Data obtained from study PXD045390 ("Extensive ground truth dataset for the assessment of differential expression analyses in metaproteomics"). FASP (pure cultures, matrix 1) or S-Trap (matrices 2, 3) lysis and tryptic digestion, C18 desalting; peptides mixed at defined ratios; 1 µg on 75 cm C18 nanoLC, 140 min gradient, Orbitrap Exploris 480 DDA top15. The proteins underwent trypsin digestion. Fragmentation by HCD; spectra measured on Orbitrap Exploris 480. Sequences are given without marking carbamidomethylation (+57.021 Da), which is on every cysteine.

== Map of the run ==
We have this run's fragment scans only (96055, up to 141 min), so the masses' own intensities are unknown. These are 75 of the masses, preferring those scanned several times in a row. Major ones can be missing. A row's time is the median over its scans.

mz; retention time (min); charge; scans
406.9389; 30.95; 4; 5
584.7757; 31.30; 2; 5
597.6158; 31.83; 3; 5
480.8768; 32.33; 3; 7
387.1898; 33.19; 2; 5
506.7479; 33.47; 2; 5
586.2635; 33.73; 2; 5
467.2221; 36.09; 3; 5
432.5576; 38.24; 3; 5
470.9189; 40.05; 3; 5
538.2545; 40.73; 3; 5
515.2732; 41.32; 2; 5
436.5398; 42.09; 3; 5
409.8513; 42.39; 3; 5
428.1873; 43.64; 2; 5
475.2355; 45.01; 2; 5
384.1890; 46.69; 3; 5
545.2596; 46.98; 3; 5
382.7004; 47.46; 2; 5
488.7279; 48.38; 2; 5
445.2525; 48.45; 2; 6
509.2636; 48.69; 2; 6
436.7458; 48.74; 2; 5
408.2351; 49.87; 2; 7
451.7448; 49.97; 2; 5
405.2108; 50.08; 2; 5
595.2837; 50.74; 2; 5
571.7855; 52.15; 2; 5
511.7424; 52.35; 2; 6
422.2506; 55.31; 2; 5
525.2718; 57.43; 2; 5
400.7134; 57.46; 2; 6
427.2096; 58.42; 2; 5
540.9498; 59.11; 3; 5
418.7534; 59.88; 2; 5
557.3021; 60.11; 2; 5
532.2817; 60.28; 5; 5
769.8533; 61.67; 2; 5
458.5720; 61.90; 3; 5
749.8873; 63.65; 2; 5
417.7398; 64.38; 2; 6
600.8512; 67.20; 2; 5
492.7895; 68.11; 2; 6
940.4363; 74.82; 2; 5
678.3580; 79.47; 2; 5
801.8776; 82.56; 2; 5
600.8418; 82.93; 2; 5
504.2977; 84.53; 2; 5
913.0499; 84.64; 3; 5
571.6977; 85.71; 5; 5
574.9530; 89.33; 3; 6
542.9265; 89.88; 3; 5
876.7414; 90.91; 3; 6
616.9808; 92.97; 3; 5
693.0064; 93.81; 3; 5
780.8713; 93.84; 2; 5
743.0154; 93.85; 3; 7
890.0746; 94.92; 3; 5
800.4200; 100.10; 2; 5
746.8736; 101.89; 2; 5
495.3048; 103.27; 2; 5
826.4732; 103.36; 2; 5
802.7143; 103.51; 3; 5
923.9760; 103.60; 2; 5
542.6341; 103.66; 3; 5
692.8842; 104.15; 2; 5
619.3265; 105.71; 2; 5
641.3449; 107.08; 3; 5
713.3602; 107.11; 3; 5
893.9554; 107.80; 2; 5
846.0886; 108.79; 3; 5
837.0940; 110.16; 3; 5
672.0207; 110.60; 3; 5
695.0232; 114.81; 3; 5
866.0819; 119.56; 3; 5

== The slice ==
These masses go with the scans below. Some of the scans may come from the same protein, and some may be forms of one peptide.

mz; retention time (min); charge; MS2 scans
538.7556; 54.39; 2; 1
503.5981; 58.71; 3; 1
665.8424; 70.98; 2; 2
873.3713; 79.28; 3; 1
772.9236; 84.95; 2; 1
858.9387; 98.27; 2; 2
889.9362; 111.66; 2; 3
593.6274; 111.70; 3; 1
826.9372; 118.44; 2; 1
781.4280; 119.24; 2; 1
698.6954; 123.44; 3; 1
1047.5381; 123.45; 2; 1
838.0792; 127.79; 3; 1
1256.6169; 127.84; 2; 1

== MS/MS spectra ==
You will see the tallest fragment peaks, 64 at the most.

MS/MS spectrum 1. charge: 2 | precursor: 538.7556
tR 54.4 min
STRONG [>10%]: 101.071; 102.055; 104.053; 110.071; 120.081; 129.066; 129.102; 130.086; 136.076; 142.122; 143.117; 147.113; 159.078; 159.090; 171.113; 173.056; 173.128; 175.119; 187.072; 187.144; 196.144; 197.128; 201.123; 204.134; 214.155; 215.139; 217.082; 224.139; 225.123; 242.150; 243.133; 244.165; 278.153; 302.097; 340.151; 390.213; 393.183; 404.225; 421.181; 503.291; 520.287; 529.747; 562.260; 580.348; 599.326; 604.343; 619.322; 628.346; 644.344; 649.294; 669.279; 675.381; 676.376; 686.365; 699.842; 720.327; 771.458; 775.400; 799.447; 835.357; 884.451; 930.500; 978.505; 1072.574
Fragment annotation: 147.113 y1 +K | 204.134 y2 +G | 390.213 y3 +W | 562.260 y5 +GD | 649.294 y6 +S | 720.327 y7 +A | 835.357 y8 +D | 242.150 b2 +QI | 129.102 y1-H2O | 130.086 y1-NH3 | 224.139 b2-H2O | 225.123 b2-NH3 | 340.151 b3-NH3 | 669.279 b7-H2O | 101.071 a1 | 214.155 a2 | 529.747 parent-H2O++ | 159.090 immonium W
Sequence: QIDASGDWGK [firm, 99%]
Source protein: Penicillin-binding protein 1A (RL1743, Q1MIH2, Rhizobium johnstonii)
Likely also present: IEVAKPASAAATVTQR, charge 3, m/z 538.30; its peaks: 175.119 y1 | 243.133 b2 | 404.225 y3 | 503.291 y4 | 604.343 y5 | 675.381 y6 | 1072.574 y11

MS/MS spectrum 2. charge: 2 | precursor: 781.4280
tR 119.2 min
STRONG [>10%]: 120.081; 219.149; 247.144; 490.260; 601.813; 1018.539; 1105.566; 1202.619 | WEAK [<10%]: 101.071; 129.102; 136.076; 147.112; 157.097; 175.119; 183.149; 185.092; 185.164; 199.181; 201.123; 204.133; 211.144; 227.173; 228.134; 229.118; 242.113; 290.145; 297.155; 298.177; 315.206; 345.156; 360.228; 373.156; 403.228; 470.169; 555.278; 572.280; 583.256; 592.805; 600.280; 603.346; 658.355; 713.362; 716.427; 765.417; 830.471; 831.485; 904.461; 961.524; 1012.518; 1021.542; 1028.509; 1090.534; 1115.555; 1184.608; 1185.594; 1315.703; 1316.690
Fragment annotation: 175.119 y1 +R | 290.145 y2 +D | 403.228 y3 +I | 490.260 y4 +S | 603.346 y5 +I | 716.427 y6 +L | 830.471 y7 +N | 1018.539 y9 +GM | 1105.566 y10 +S | 1202.619 y11 +P | 601.813 y11++ | 1315.703 y12 +I | 658.355 y12++ | 247.144 b2 +FV | 360.228 b3 +I | 1184.608 y11-H2O | 1185.594 y11-NH3 | 592.805 y11-H2O++ | 219.149 a2 | 157.097 int(PS-CO) | 183.149 int(IP-CO) | 185.092 int(PS) | 199.181 int(LI-CO) | 201.123 int(IS) | 211.144 int(IP) | 227.173 int(LI) | 228.134 int(NL) | 229.118 int(ID) | 242.113 int(PSG) | 298.177 int(IPS) | 373.156 int(PSGM) | 600.280 int(PSGMNL) | 120.081 immonium F
Sequence: FVIPSGMNLISIDR [firm, 99%]
Source protein: Penicillin-binding protein 1A (RL1743, Q1MIH2, Rhizobium johnstonii)

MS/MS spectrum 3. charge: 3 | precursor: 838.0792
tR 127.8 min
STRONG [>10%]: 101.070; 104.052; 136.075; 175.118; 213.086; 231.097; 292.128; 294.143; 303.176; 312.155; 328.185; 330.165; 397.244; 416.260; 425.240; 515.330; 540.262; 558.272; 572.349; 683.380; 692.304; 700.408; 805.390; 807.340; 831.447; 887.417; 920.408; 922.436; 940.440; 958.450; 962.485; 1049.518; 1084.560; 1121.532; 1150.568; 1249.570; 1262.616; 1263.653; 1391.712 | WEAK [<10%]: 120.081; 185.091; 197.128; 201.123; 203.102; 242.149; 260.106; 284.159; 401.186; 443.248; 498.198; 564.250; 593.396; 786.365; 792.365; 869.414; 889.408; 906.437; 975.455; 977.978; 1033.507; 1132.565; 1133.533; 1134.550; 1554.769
Fragment annotation: 175.118 y1 +R | 303.176 y2 +Q | 416.260 y3 +I | 515.330 y4 +V | 572.349 y5 +G | 700.408 y6 +Q | 831.447 y7 +M | 962.485 y8 +M | 1049.518 y9 +S | 1150.568 y10 +T | 1263.653 y11 +I | 1391.712 y12 +Q | 1554.769 y13 +Y | 977.978 y17++ | 231.097 b2 +ET | 330.165 b3 +V | 443.248 b4 +L | 558.272 b5 +D | 786.365 b7 +PM | 887.417 b8 +T | 958.450 b9 +A | 1249.570 b11 +YQ | 683.380 y6-NH3 | 1132.565 y10-H2O | 1133.533 y10-NH3 | 213.086 b2-H2O | 312.155 b3-H2O | 425.240 b4-H2O | 540.262 b5-H2O | 940.440 b9-H2O | 203.102 a2 | 201.123 int(TV) | 242.149 int(QI) | 260.106 int(MQ) | 292.128 int(YQ) | 328.185 int(VLD) | 401.186 int(PMTA) | 564.250 int(PMTAY) | 692.304 int(PMTAYQ) | 101.070 immonium Q | 104.052 immonium M | 136.075 immonium Y
Sequence: ETVLDPMTAYQITSMMQGVIQR [firm, 99%]
Source protein: Penicillin-binding protein 1A (RL1743, Q1MIH2, Rhizobium johnstonii)

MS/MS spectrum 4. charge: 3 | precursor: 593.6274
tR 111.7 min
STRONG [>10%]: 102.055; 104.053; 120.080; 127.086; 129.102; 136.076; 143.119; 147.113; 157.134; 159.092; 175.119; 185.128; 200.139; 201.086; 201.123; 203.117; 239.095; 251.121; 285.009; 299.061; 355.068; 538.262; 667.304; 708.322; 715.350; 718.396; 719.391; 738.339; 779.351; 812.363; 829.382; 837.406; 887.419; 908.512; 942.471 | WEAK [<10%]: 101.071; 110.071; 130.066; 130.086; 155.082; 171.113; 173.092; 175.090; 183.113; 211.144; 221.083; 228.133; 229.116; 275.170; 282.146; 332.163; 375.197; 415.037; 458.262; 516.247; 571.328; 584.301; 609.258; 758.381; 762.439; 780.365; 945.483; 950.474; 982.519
Fragment annotation: 175.119 y1 +R | 375.197 y3 +AE | 538.262 y4 +Y | 667.304 y5 +E | 738.339 y6 +A | 837.406 y7 +V | 185.128 b2 +LA | 584.301 b6 | 715.350 b7 +M | 829.382 b8 +N | 942.471 b9 +I | 282.146 b3-NH3 | 812.363 b8-NH3 | 157.134 a2 | 102.055 immonium E | 104.053 immonium M | 136.076 immonium Y
Sequence: LANDLGMNIVAEYAER [firm, 99%]
Source protein: Penicillin-binding protein 1A (RL1743, Q1MIH2, Rhizobium johnstonii)

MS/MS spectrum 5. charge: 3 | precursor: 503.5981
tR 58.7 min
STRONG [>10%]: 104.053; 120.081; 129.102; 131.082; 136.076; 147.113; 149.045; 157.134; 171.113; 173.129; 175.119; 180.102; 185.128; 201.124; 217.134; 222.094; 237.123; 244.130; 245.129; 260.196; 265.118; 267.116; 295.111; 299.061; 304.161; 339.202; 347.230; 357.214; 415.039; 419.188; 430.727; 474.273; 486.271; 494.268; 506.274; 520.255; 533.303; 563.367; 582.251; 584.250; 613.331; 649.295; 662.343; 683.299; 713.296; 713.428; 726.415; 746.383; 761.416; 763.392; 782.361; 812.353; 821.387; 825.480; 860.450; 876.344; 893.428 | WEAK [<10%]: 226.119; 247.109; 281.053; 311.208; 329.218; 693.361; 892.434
Fragment annotation: 175.119 y1 +R | 304.161 y2 +E | 419.188 y3 +D | 582.251 y4 +Y | 683.299 y5 +T | 782.361 y6 +V | 613.331 b6 | 726.415 b7 +L | 825.480 b8 +V | 136.076 immonium Y
Sequence: KALQDGLVTYDER isolated at M+1 [firm, 99%]
Source protein: Penicillin-binding protein 1A (RL1743, Q1MIH2, Rhizobium johnstonii)

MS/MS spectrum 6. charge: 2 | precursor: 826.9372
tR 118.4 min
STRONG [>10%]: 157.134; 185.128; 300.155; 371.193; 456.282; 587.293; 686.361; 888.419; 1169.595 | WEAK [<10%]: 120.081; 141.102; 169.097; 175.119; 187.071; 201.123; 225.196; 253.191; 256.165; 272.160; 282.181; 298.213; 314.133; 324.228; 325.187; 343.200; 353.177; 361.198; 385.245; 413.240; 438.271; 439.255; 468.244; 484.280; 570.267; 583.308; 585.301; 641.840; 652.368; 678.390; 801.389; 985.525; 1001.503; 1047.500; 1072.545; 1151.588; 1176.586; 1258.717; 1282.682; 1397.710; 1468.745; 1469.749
Fragment annotation: 175.119 y1 +R | 361.198 y2 +W | 587.293 y4 +PE | 686.361 y5 +V | 801.389 y6 +D | 888.419 y7 +S | 1001.503 y8 +L | 1072.545 y9 +A | 1169.595 y10 +P | 585.301 y10++ | 1282.682 y11 +I | 641.840 y11++ | 1397.710 y12 +D | 1468.745 y13 +A | 185.128 b2 +AL | 256.165 b3 +A | 371.193 b4 +D | 484.280 b5 +I | 652.368 b7 +PA | 570.267 y4-NH3 | 1151.588 y10-H2O | 157.134 a2 | 343.200 a4 | 456.282 a5 | 141.102 int(PA-CO) | 169.097 int(PA) | 187.071 int(AD) | 201.123 int(LS) | 272.160 int(ALS) | 282.181 int(IPA) | 300.155 int(LAD) | 413.240 int(LADI) | 583.308 int(PALSDV) | 1469.749 y13 M+1
Sequence: ALADIPALSDVPEWR [firm, 99%]
Source protein: Penicillin-binding protein 1A (RL1743, Q1MIH2, Rhizobium johnstonii)

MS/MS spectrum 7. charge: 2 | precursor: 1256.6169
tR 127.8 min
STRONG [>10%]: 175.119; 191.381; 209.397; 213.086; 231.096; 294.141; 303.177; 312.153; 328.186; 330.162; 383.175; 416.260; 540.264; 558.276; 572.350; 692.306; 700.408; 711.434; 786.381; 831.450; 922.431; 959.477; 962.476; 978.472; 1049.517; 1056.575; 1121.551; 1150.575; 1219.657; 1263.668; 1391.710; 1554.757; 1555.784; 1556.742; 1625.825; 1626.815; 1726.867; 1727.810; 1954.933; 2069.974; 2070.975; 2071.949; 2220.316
The same neutral mass as scan 3, in a different charge state and at about the same time. Recurring here: that scan's y6, y7, y8, y9, y10, y11, y12 and y13.
Fragment annotation: 175.119 y1 +R | 303.177 y2 +Q | 416.260 y3 +I | 572.350 y5 +GV | 700.408 y6 +Q | 831.450 y7 +M | 962.476 y8 +M | 1049.517 y9 +S | 1150.575 y10 +T | 1263.668 y11 +I | 1391.710 y12 +Q | 1554.757 y13 +Y | 1625.825 y14 +A | 1726.867 y15 +T | 1954.933 y17 +PM | 2069.974 y18 +D | 231.096 b2 +ET | 330.162 b3 +V | 558.276 b5 +LD | 786.381 b7 +PM | 213.086 b2-H2O | 312.153 b3-H2O | 540.264 b5-H2O | 328.186 int(VLD) | 692.306 int(PMTAYQ) | 1626.815 y14 M+1 | 2070.975 y18 M+1
Sequence: ETVLDPMTAYQITSMMQGVIQR [firm, 99%]
Source protein: Penicillin-binding protein 1A (RL1743, Q1MIH2, Rhizobium johnstonii)

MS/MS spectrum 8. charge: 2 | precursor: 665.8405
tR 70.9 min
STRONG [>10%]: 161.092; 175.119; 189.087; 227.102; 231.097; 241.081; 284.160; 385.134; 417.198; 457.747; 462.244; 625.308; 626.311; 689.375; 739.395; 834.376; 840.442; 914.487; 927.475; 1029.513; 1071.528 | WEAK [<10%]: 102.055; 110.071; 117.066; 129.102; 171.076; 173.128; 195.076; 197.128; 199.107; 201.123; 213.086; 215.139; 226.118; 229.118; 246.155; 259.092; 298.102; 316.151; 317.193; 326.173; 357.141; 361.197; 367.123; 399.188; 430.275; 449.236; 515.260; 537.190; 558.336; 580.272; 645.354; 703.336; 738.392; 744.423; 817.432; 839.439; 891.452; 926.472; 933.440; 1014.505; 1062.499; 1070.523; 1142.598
Fragment annotation: 175.119 y1 +R | 246.155 y2 +A | 317.193 y3 +A | 430.275 y4 +I | 558.336 y5 +Q | 689.375 y6 +M | 817.432 y7 +Q | 914.487 y8 +P | 457.747 y8++ | 1029.513 y9 +D | 515.260 y9++ | 1142.598 y10 +L | 189.087 b2 +TS | 417.198 b4 +LD | 449.236 y8-NH3++ | 171.076 b2-H2O | 284.160 b3-H2O | 399.188 b4-H2O | 161.092 a2 | 173.128 int(SL-CO) | 201.123 int(SL) | 213.086 int(DP) | 226.118 int(PQ) | 229.118 int(LD) | 316.151 int(SLD) | 326.173 int(LDP)
Sequence: TSLDPQMQIAAR [tentative, 50%] or TSLDPQMQLAAR [tentative, 50%]
The sequence fits with Ile and with Leu.
Source protein: Penicillin-binding protein 1A (RL1743, Q1MIH2, Rhizobium johnstonii)
Likely also present: EEGSSTIYTWR, charge 2, m/z 664.81; its peaks: 259.092 b2 | 361.197 y2 | 462.244 y3 | 625.308 y4 | 738.392 y5 | 839.439 y6 | 926.472 y7 | 1070.523 y9

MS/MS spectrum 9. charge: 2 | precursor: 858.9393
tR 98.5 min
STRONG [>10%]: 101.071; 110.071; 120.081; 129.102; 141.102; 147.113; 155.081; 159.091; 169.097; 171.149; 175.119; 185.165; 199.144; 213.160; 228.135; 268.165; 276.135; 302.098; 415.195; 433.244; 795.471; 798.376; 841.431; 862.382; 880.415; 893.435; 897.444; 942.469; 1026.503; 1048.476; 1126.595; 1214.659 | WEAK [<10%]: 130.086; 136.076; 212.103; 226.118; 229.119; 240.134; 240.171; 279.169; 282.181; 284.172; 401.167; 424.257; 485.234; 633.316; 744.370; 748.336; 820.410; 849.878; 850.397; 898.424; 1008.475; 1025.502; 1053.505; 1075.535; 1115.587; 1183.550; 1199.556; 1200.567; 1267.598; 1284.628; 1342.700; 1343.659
Fragment annotation: 279.169 y2 +LF | 433.244 y4 +PG | 820.410 y8 | 485.234 b5 | 798.376 b8 +NQA | 897.444 b9 +V | 1025.502 b10 +Q | 1183.550 b12 +TG | 1284.628 b13 +T | 880.415 b9-NH3 | 1008.475 b10-NH3 | 1267.598 b13-NH3 | 268.165 int(PGL) | 101.071 immonium Q | 120.081 immonium F
Sequence: TSPQANQAVQTGTPGLF [good, 90%]
Source protein: Penicillin-binding protein 1A (RL1743, Q1MIH2, Rhizobium johnstonii)

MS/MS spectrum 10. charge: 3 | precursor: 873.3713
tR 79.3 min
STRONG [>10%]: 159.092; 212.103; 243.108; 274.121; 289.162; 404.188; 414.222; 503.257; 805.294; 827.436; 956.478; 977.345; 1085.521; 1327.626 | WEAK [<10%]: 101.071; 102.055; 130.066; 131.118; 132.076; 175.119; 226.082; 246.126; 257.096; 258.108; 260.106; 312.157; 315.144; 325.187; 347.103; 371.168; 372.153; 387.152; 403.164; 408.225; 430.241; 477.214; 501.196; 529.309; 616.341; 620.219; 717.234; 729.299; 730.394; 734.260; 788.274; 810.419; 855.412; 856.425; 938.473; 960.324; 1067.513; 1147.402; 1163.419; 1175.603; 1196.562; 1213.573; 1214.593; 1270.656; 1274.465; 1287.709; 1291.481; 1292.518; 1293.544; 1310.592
Fragment annotation: 175.119 y1 +R | 289.162 y2 +N | 404.188 y3 +D | 503.257 y4 +V | 616.341 y5 +I | 827.436 y7 +PN | 414.222 y7++ | 956.478 y8 +E | 1085.521 y9 +E | 1213.573 y10 +Q | 1327.626 y11 +N | 274.121 b2 +LC | 403.164 b3 +E | 620.219 b5 +GC | 734.260 b6 +N | 805.294 b7 +A | 977.345 b9 +GD | 1163.419 b10 +W | 1291.481 b11 +Q | 938.473 y8-H2O | 1067.513 y9-H2O | 1196.562 y10-NH3 | 1310.592 y11-NH3 | 717.234 b6-NH3 | 788.274 b7-NH3 | 960.324 b9-NH3 | 1274.465 b11-NH3 | 246.126 a2 | 212.103 int(PN) | 243.108 int(QN) | 258.108 int(QE) | 315.144 int(WQ) | 325.187 int(PNI) | 347.103 int(CEG) | 371.168 int(QNQ) | 372.153 int(NQE) | 387.152 int(QEE) | 501.196 int(NQEE) | 101.071 immonium Q | 102.055 immonium E | 159.092 immonium W
Sequence: LCEGCNAGDWQNQEEPNIVDNR [firm, 99%]
Source protein: Penicillin-binding protein 1A (RL1743, Q1MIH2, Rhizobium johnstonii)

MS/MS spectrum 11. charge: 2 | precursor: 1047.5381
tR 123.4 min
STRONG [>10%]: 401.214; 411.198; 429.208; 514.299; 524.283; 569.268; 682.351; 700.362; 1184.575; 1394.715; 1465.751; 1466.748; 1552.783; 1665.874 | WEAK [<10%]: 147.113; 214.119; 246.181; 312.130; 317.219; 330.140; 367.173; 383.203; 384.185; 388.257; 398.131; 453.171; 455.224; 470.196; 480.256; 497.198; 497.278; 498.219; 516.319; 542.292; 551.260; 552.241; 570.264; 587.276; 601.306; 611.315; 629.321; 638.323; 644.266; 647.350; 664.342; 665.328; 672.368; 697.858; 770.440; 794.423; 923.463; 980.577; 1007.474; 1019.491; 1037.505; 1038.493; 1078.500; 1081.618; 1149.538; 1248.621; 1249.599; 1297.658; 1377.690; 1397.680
Fragment annotation: 147.113 y1 +K | 246.181 y2 +V | 317.219 y3 +A | 388.257 y4 +A | 516.319 y5 +Q | 647.350 y6 +M | 794.423 y7 +F | 923.463 y8 +E | 1037.505 y9 +N | 1184.575 y10 +F | 1297.658 y11 +I | 1394.715 y12 +P | 697.858 y12++ | 1465.751 y13 +A | 1552.783 y14 +S | 1665.874 y15 +L | 330.140 b5 | 429.208 b6 +V | 542.292 b7 +L | 629.321 b8 +S | 700.362 b9 +A | 1019.491 y9-H2O | 1377.690 y12-NH3 | 312.130 b5-H2O | 411.198 b6-H2O | 524.283 b7-H2O | 611.315 b8-H2O | 682.351 b9-H2O | 401.214 a6 | 514.299 a7 | 672.368 a9 | 214.119 int(GGV) | 1466.748 y13 M+1
Sequence: GGTGGVLSAPIFNEFMQAAVK [firm, 99%]
Source protein: Penicillin-binding protein 1A (RL1743, Q1MIH2, Rhizobium johnstonii)

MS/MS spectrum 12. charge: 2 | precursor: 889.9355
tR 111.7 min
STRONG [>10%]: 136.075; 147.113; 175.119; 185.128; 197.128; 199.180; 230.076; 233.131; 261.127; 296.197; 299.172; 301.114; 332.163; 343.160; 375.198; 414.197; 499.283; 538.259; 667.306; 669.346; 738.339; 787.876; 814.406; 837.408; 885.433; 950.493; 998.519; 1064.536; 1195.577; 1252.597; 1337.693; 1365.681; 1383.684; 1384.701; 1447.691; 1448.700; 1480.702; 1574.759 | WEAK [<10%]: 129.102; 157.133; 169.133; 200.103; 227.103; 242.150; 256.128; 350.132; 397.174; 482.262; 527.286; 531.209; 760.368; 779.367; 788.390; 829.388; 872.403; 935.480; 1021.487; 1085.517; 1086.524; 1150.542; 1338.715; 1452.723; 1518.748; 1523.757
Same neutral mass as scan 4, at another charge and at about the same time. The peaks in common include that scan's b2, b8, y1, y3, y4, y5, y6 and y7.
Fragment annotation: 175.119 y1 +R | 375.198 y3 +AE | 538.259 y4 +Y | 667.306 y5 +E | 738.339 y6 +A | 837.408 y7 +V | 950.493 y8 +I | 1064.536 y9 +N | 1195.577 y10 +M | 1252.597 y11 +G | 1365.681 y12 +L | 1480.702 y13 +D | 185.128 b2 +LA | 299.172 b3 +N | 414.197 b4 +D | 527.286 b5 +L | 829.388 b8 +GMN | 397.174 b4-NH3 | 157.133 a2 | 499.283 a5 | 230.076 int(ND) | 301.114 int(AND) | 343.160 int(NDL) | 136.075 immonium Y
Sequence: LANDLGMNIVAEYAER [firm, 99%]
Source protein: Penicillin-binding protein 1A (RL1743, Q1MIH2, Rhizobium johnstonii)

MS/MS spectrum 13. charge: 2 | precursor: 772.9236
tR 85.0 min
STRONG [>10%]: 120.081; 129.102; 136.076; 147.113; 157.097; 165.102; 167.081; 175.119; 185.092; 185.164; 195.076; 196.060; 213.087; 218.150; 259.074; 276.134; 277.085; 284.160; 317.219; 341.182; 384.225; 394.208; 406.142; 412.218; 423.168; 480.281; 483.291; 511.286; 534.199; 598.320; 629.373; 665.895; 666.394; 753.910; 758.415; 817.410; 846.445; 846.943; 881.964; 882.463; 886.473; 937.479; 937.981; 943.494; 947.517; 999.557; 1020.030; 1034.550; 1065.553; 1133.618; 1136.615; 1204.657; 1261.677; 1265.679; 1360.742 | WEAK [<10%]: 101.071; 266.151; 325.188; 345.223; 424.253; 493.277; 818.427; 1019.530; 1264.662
Fragment annotation: 147.113 y1 +K | 218.150 y2 +A | 317.219 y3 +V | 480.281 y4 +Y | 947.517 y9 | 1034.550 y10 +S | 1133.618 y11 +V | 1204.657 y12 +A | 1261.677 y13 +G | 1360.742 y14 +V | 185.092 b2 +SP | 284.160 b3 +V | 341.182 b4 +G | 412.218 b5 +A | 511.286 b6 +V | 598.320 b7 +S | 1065.553 b12 | 129.102 y1-H2O | 167.081 b2-H2O | 266.151 b3-H2O | 394.208 b5-H2O | 493.277 b6-H2O | 157.097 a2 | 384.225 a5 | 483.291 a6 | 325.188 int(PVGA) | 424.253 int(PVGAV) | 136.076 immonium Y
Sequence: SPVGAVSPGDVVYVAK [firm, 99%]
Source protein: Penicillin-binding protein 1A (RL1743, Q1MIH2, Rhizobium johnstonii)
Likely also present: EM(+15.99)FQAGELQQHLQENGIAVR, charge 3, m/z 772.05; its peaks: 175.119 y1 | 277.085 b2 | 345.223 y3 | 629.373 y6 | 758.415 y7 | 886.473 y8 | 999.557 y9 | 1136.615 y10

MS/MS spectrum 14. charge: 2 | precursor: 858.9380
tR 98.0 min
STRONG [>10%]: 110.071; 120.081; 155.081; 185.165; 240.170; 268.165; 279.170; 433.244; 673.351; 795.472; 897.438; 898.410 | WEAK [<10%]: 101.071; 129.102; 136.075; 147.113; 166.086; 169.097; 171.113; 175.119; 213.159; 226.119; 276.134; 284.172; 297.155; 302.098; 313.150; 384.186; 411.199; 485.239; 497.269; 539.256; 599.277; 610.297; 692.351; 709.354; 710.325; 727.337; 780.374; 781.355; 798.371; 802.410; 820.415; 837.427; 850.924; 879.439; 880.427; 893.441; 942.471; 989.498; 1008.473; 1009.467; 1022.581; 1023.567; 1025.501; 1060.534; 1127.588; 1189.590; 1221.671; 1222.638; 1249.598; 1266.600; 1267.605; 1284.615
Same precursor as scan 9 and at about the same time. Shared peaks include scan 9's b5, b8, b9, b10, b13, y2, y4 and y8.
Fragment annotation: 166.086 y1 +F | 279.170 y2 +L | 433.244 y4 +PG | 820.415 y8 | 485.239 b5 | 599.277 b6 +N | 727.337 b7 +Q | 798.371 b8 +A | 897.438 b9 +V | 1025.501 b10 +Q | 1284.615 b13 +TGT | 802.410 y8-H2O | 781.355 b8-NH3 | 879.439 b9-H2O | 1008.473 b10-NH3 | 1266.600 b13-H2O | 268.165 int(PGL) | 297.155 int(PQA) | 313.150 int(SPQ) | 384.186 int(SPQA) | 411.199 int(PQAN) | 539.256 int(PQANQ) | 610.297 int(PQANQA) | 101.071 immonium Q | 120.081 immonium F | 1267.605 b13-H2O M+1
Sequence: TSPQANQAVQTGTPGLF [good, 90%]
Source protein: Penicillin-binding protein 1A (RL1743, Q1MIH2, Rhizobium johnstonii)

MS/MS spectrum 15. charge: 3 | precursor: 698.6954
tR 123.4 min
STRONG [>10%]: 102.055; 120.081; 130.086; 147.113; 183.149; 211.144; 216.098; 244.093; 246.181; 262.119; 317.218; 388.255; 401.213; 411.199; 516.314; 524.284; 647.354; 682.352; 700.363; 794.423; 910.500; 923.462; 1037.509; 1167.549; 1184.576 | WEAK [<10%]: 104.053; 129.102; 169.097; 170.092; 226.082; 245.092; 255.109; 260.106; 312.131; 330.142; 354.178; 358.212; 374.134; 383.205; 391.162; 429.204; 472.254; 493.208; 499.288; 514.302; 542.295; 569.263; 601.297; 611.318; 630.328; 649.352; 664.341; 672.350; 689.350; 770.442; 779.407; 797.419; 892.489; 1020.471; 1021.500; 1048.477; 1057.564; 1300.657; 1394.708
Same neutral mass as scan 11, at another charge and at about the same time. Recurring here: scan 11's y4, y5, y6, y7, y8, y9, y10 and y12.
Fragment annotation: 147.113 y1 +K | 246.181 y2 +V | 317.218 y3 +A | 388.255 y4 +A | 516.314 y5 +Q | 647.354 y6 +M | 794.423 y7 +F | 923.462 y8 +E | 1037.509 y9 +N | 1184.576 y10 +F | 1394.708 y12 +PI | 216.098 b3 +GGT | 330.142 b5 +GG | 542.295 b7 +VL | 700.363 b9 +SA | 797.419 b10 +P | 910.500 b11 +I | 1057.564 b12 +F | 1300.657 b14 +NE | 129.102 y1-H2O | 130.086 y1-NH3 | 499.288 y5-NH3 | 630.328 y6-NH3 | 1167.549 y10-NH3 | 689.350 y12-NH3++ | 255.109 b4-H2O | 312.131 b5-H2O | 411.199 b6-H2O | 524.284 b7-H2O | 611.318 b8-H2O | 682.352 b9-H2O | 779.407 b10-H2O | 892.489 b11-H2O | 514.302 a7 | 169.097 int(AP) | 183.149 int(PI-CO) | 211.144 int(PI) | 226.082 int(NE-H2O) | 244.093 int(NE) | 260.106 int(MQ) | 262.119 int(FN) | 358.212 int(PIF) | 391.162 int(FNE) | 472.254 int(PIFN) | 601.297 int(PIFNE) | 102.055 immonium E | 104.053 immonium M | 120.081 immonium F
Sequence: GGTGGVLSAPIFNEFMQAAVK [firm, 99%]
Source protein: Penicillin-binding protein 1A (RL1743, Q1MIH2, Rhizobium johnstonii)

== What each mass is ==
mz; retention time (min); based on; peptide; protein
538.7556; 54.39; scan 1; QIDASGDWGK; Penicillin-binding protein 1A (Q1MIH2)
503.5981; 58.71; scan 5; KALQDGLVTYDER isolated at M+1; Penicillin-binding protein 1A (Q1MIH2)
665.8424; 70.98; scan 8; TSLDPQMQIAAR (I or L uncertain); Penicillin-binding protein 1A (Q1MIH2)
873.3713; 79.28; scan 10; LCEGCNAGDWQNQEEPNIVDNR; Penicillin-binding protein 1A (Q1MIH2)
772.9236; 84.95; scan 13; SPVGAVSPGDVVYVAK; Penicillin-binding protein 1A (Q1MIH2)
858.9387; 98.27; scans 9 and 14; TSPQANQAVQTGTPGLF; Penicillin-binding protein 1A (Q1MIH2)
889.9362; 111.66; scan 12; LANDLGMNIVAEYAER; Penicillin-binding protein 1A (Q1MIH2)
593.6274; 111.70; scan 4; LANDLGMNIVAEYAER; Penicillin-binding protein 1A (Q1MIH2)
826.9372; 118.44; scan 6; ALADIPALSDVPEWR; Penicillin-binding protein 1A (Q1MIH2)
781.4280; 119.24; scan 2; FVIPSGMNLISIDR; Penicillin-binding protein 1A (Q1MIH2)
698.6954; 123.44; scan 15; GGTGGVLSAPIFNEFMQAAVK; Penicillin-binding protein 1A (Q1MIH2)
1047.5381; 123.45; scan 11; GGTGGVLSAPIFNEFMQAAVK; Penicillin-binding protein 1A (Q1MIH2)
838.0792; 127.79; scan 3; ETVLDPMTAYQITSMMQGVIQR; Penicillin-binding protein 1A (Q1MIH2)
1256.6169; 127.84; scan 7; ETVLDPMTAYQITSMMQGVIQR; Penicillin-binding protein 1A (Q1MIH2)

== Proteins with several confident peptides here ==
- Scans 1, 2, 3, 4, 5, 6, 7, 8, 9, 10, 11, 12, 13, 14 and 15: 11 peptides of Penicillin-binding protein 1A (RL1743, Q1MIH2, Rhizobium johnstonii). These scans cover residues 295-319, 328-352, 408-423, 545-560, 622-665, 718-738, 745-758 and 803-819 of its 819 residues.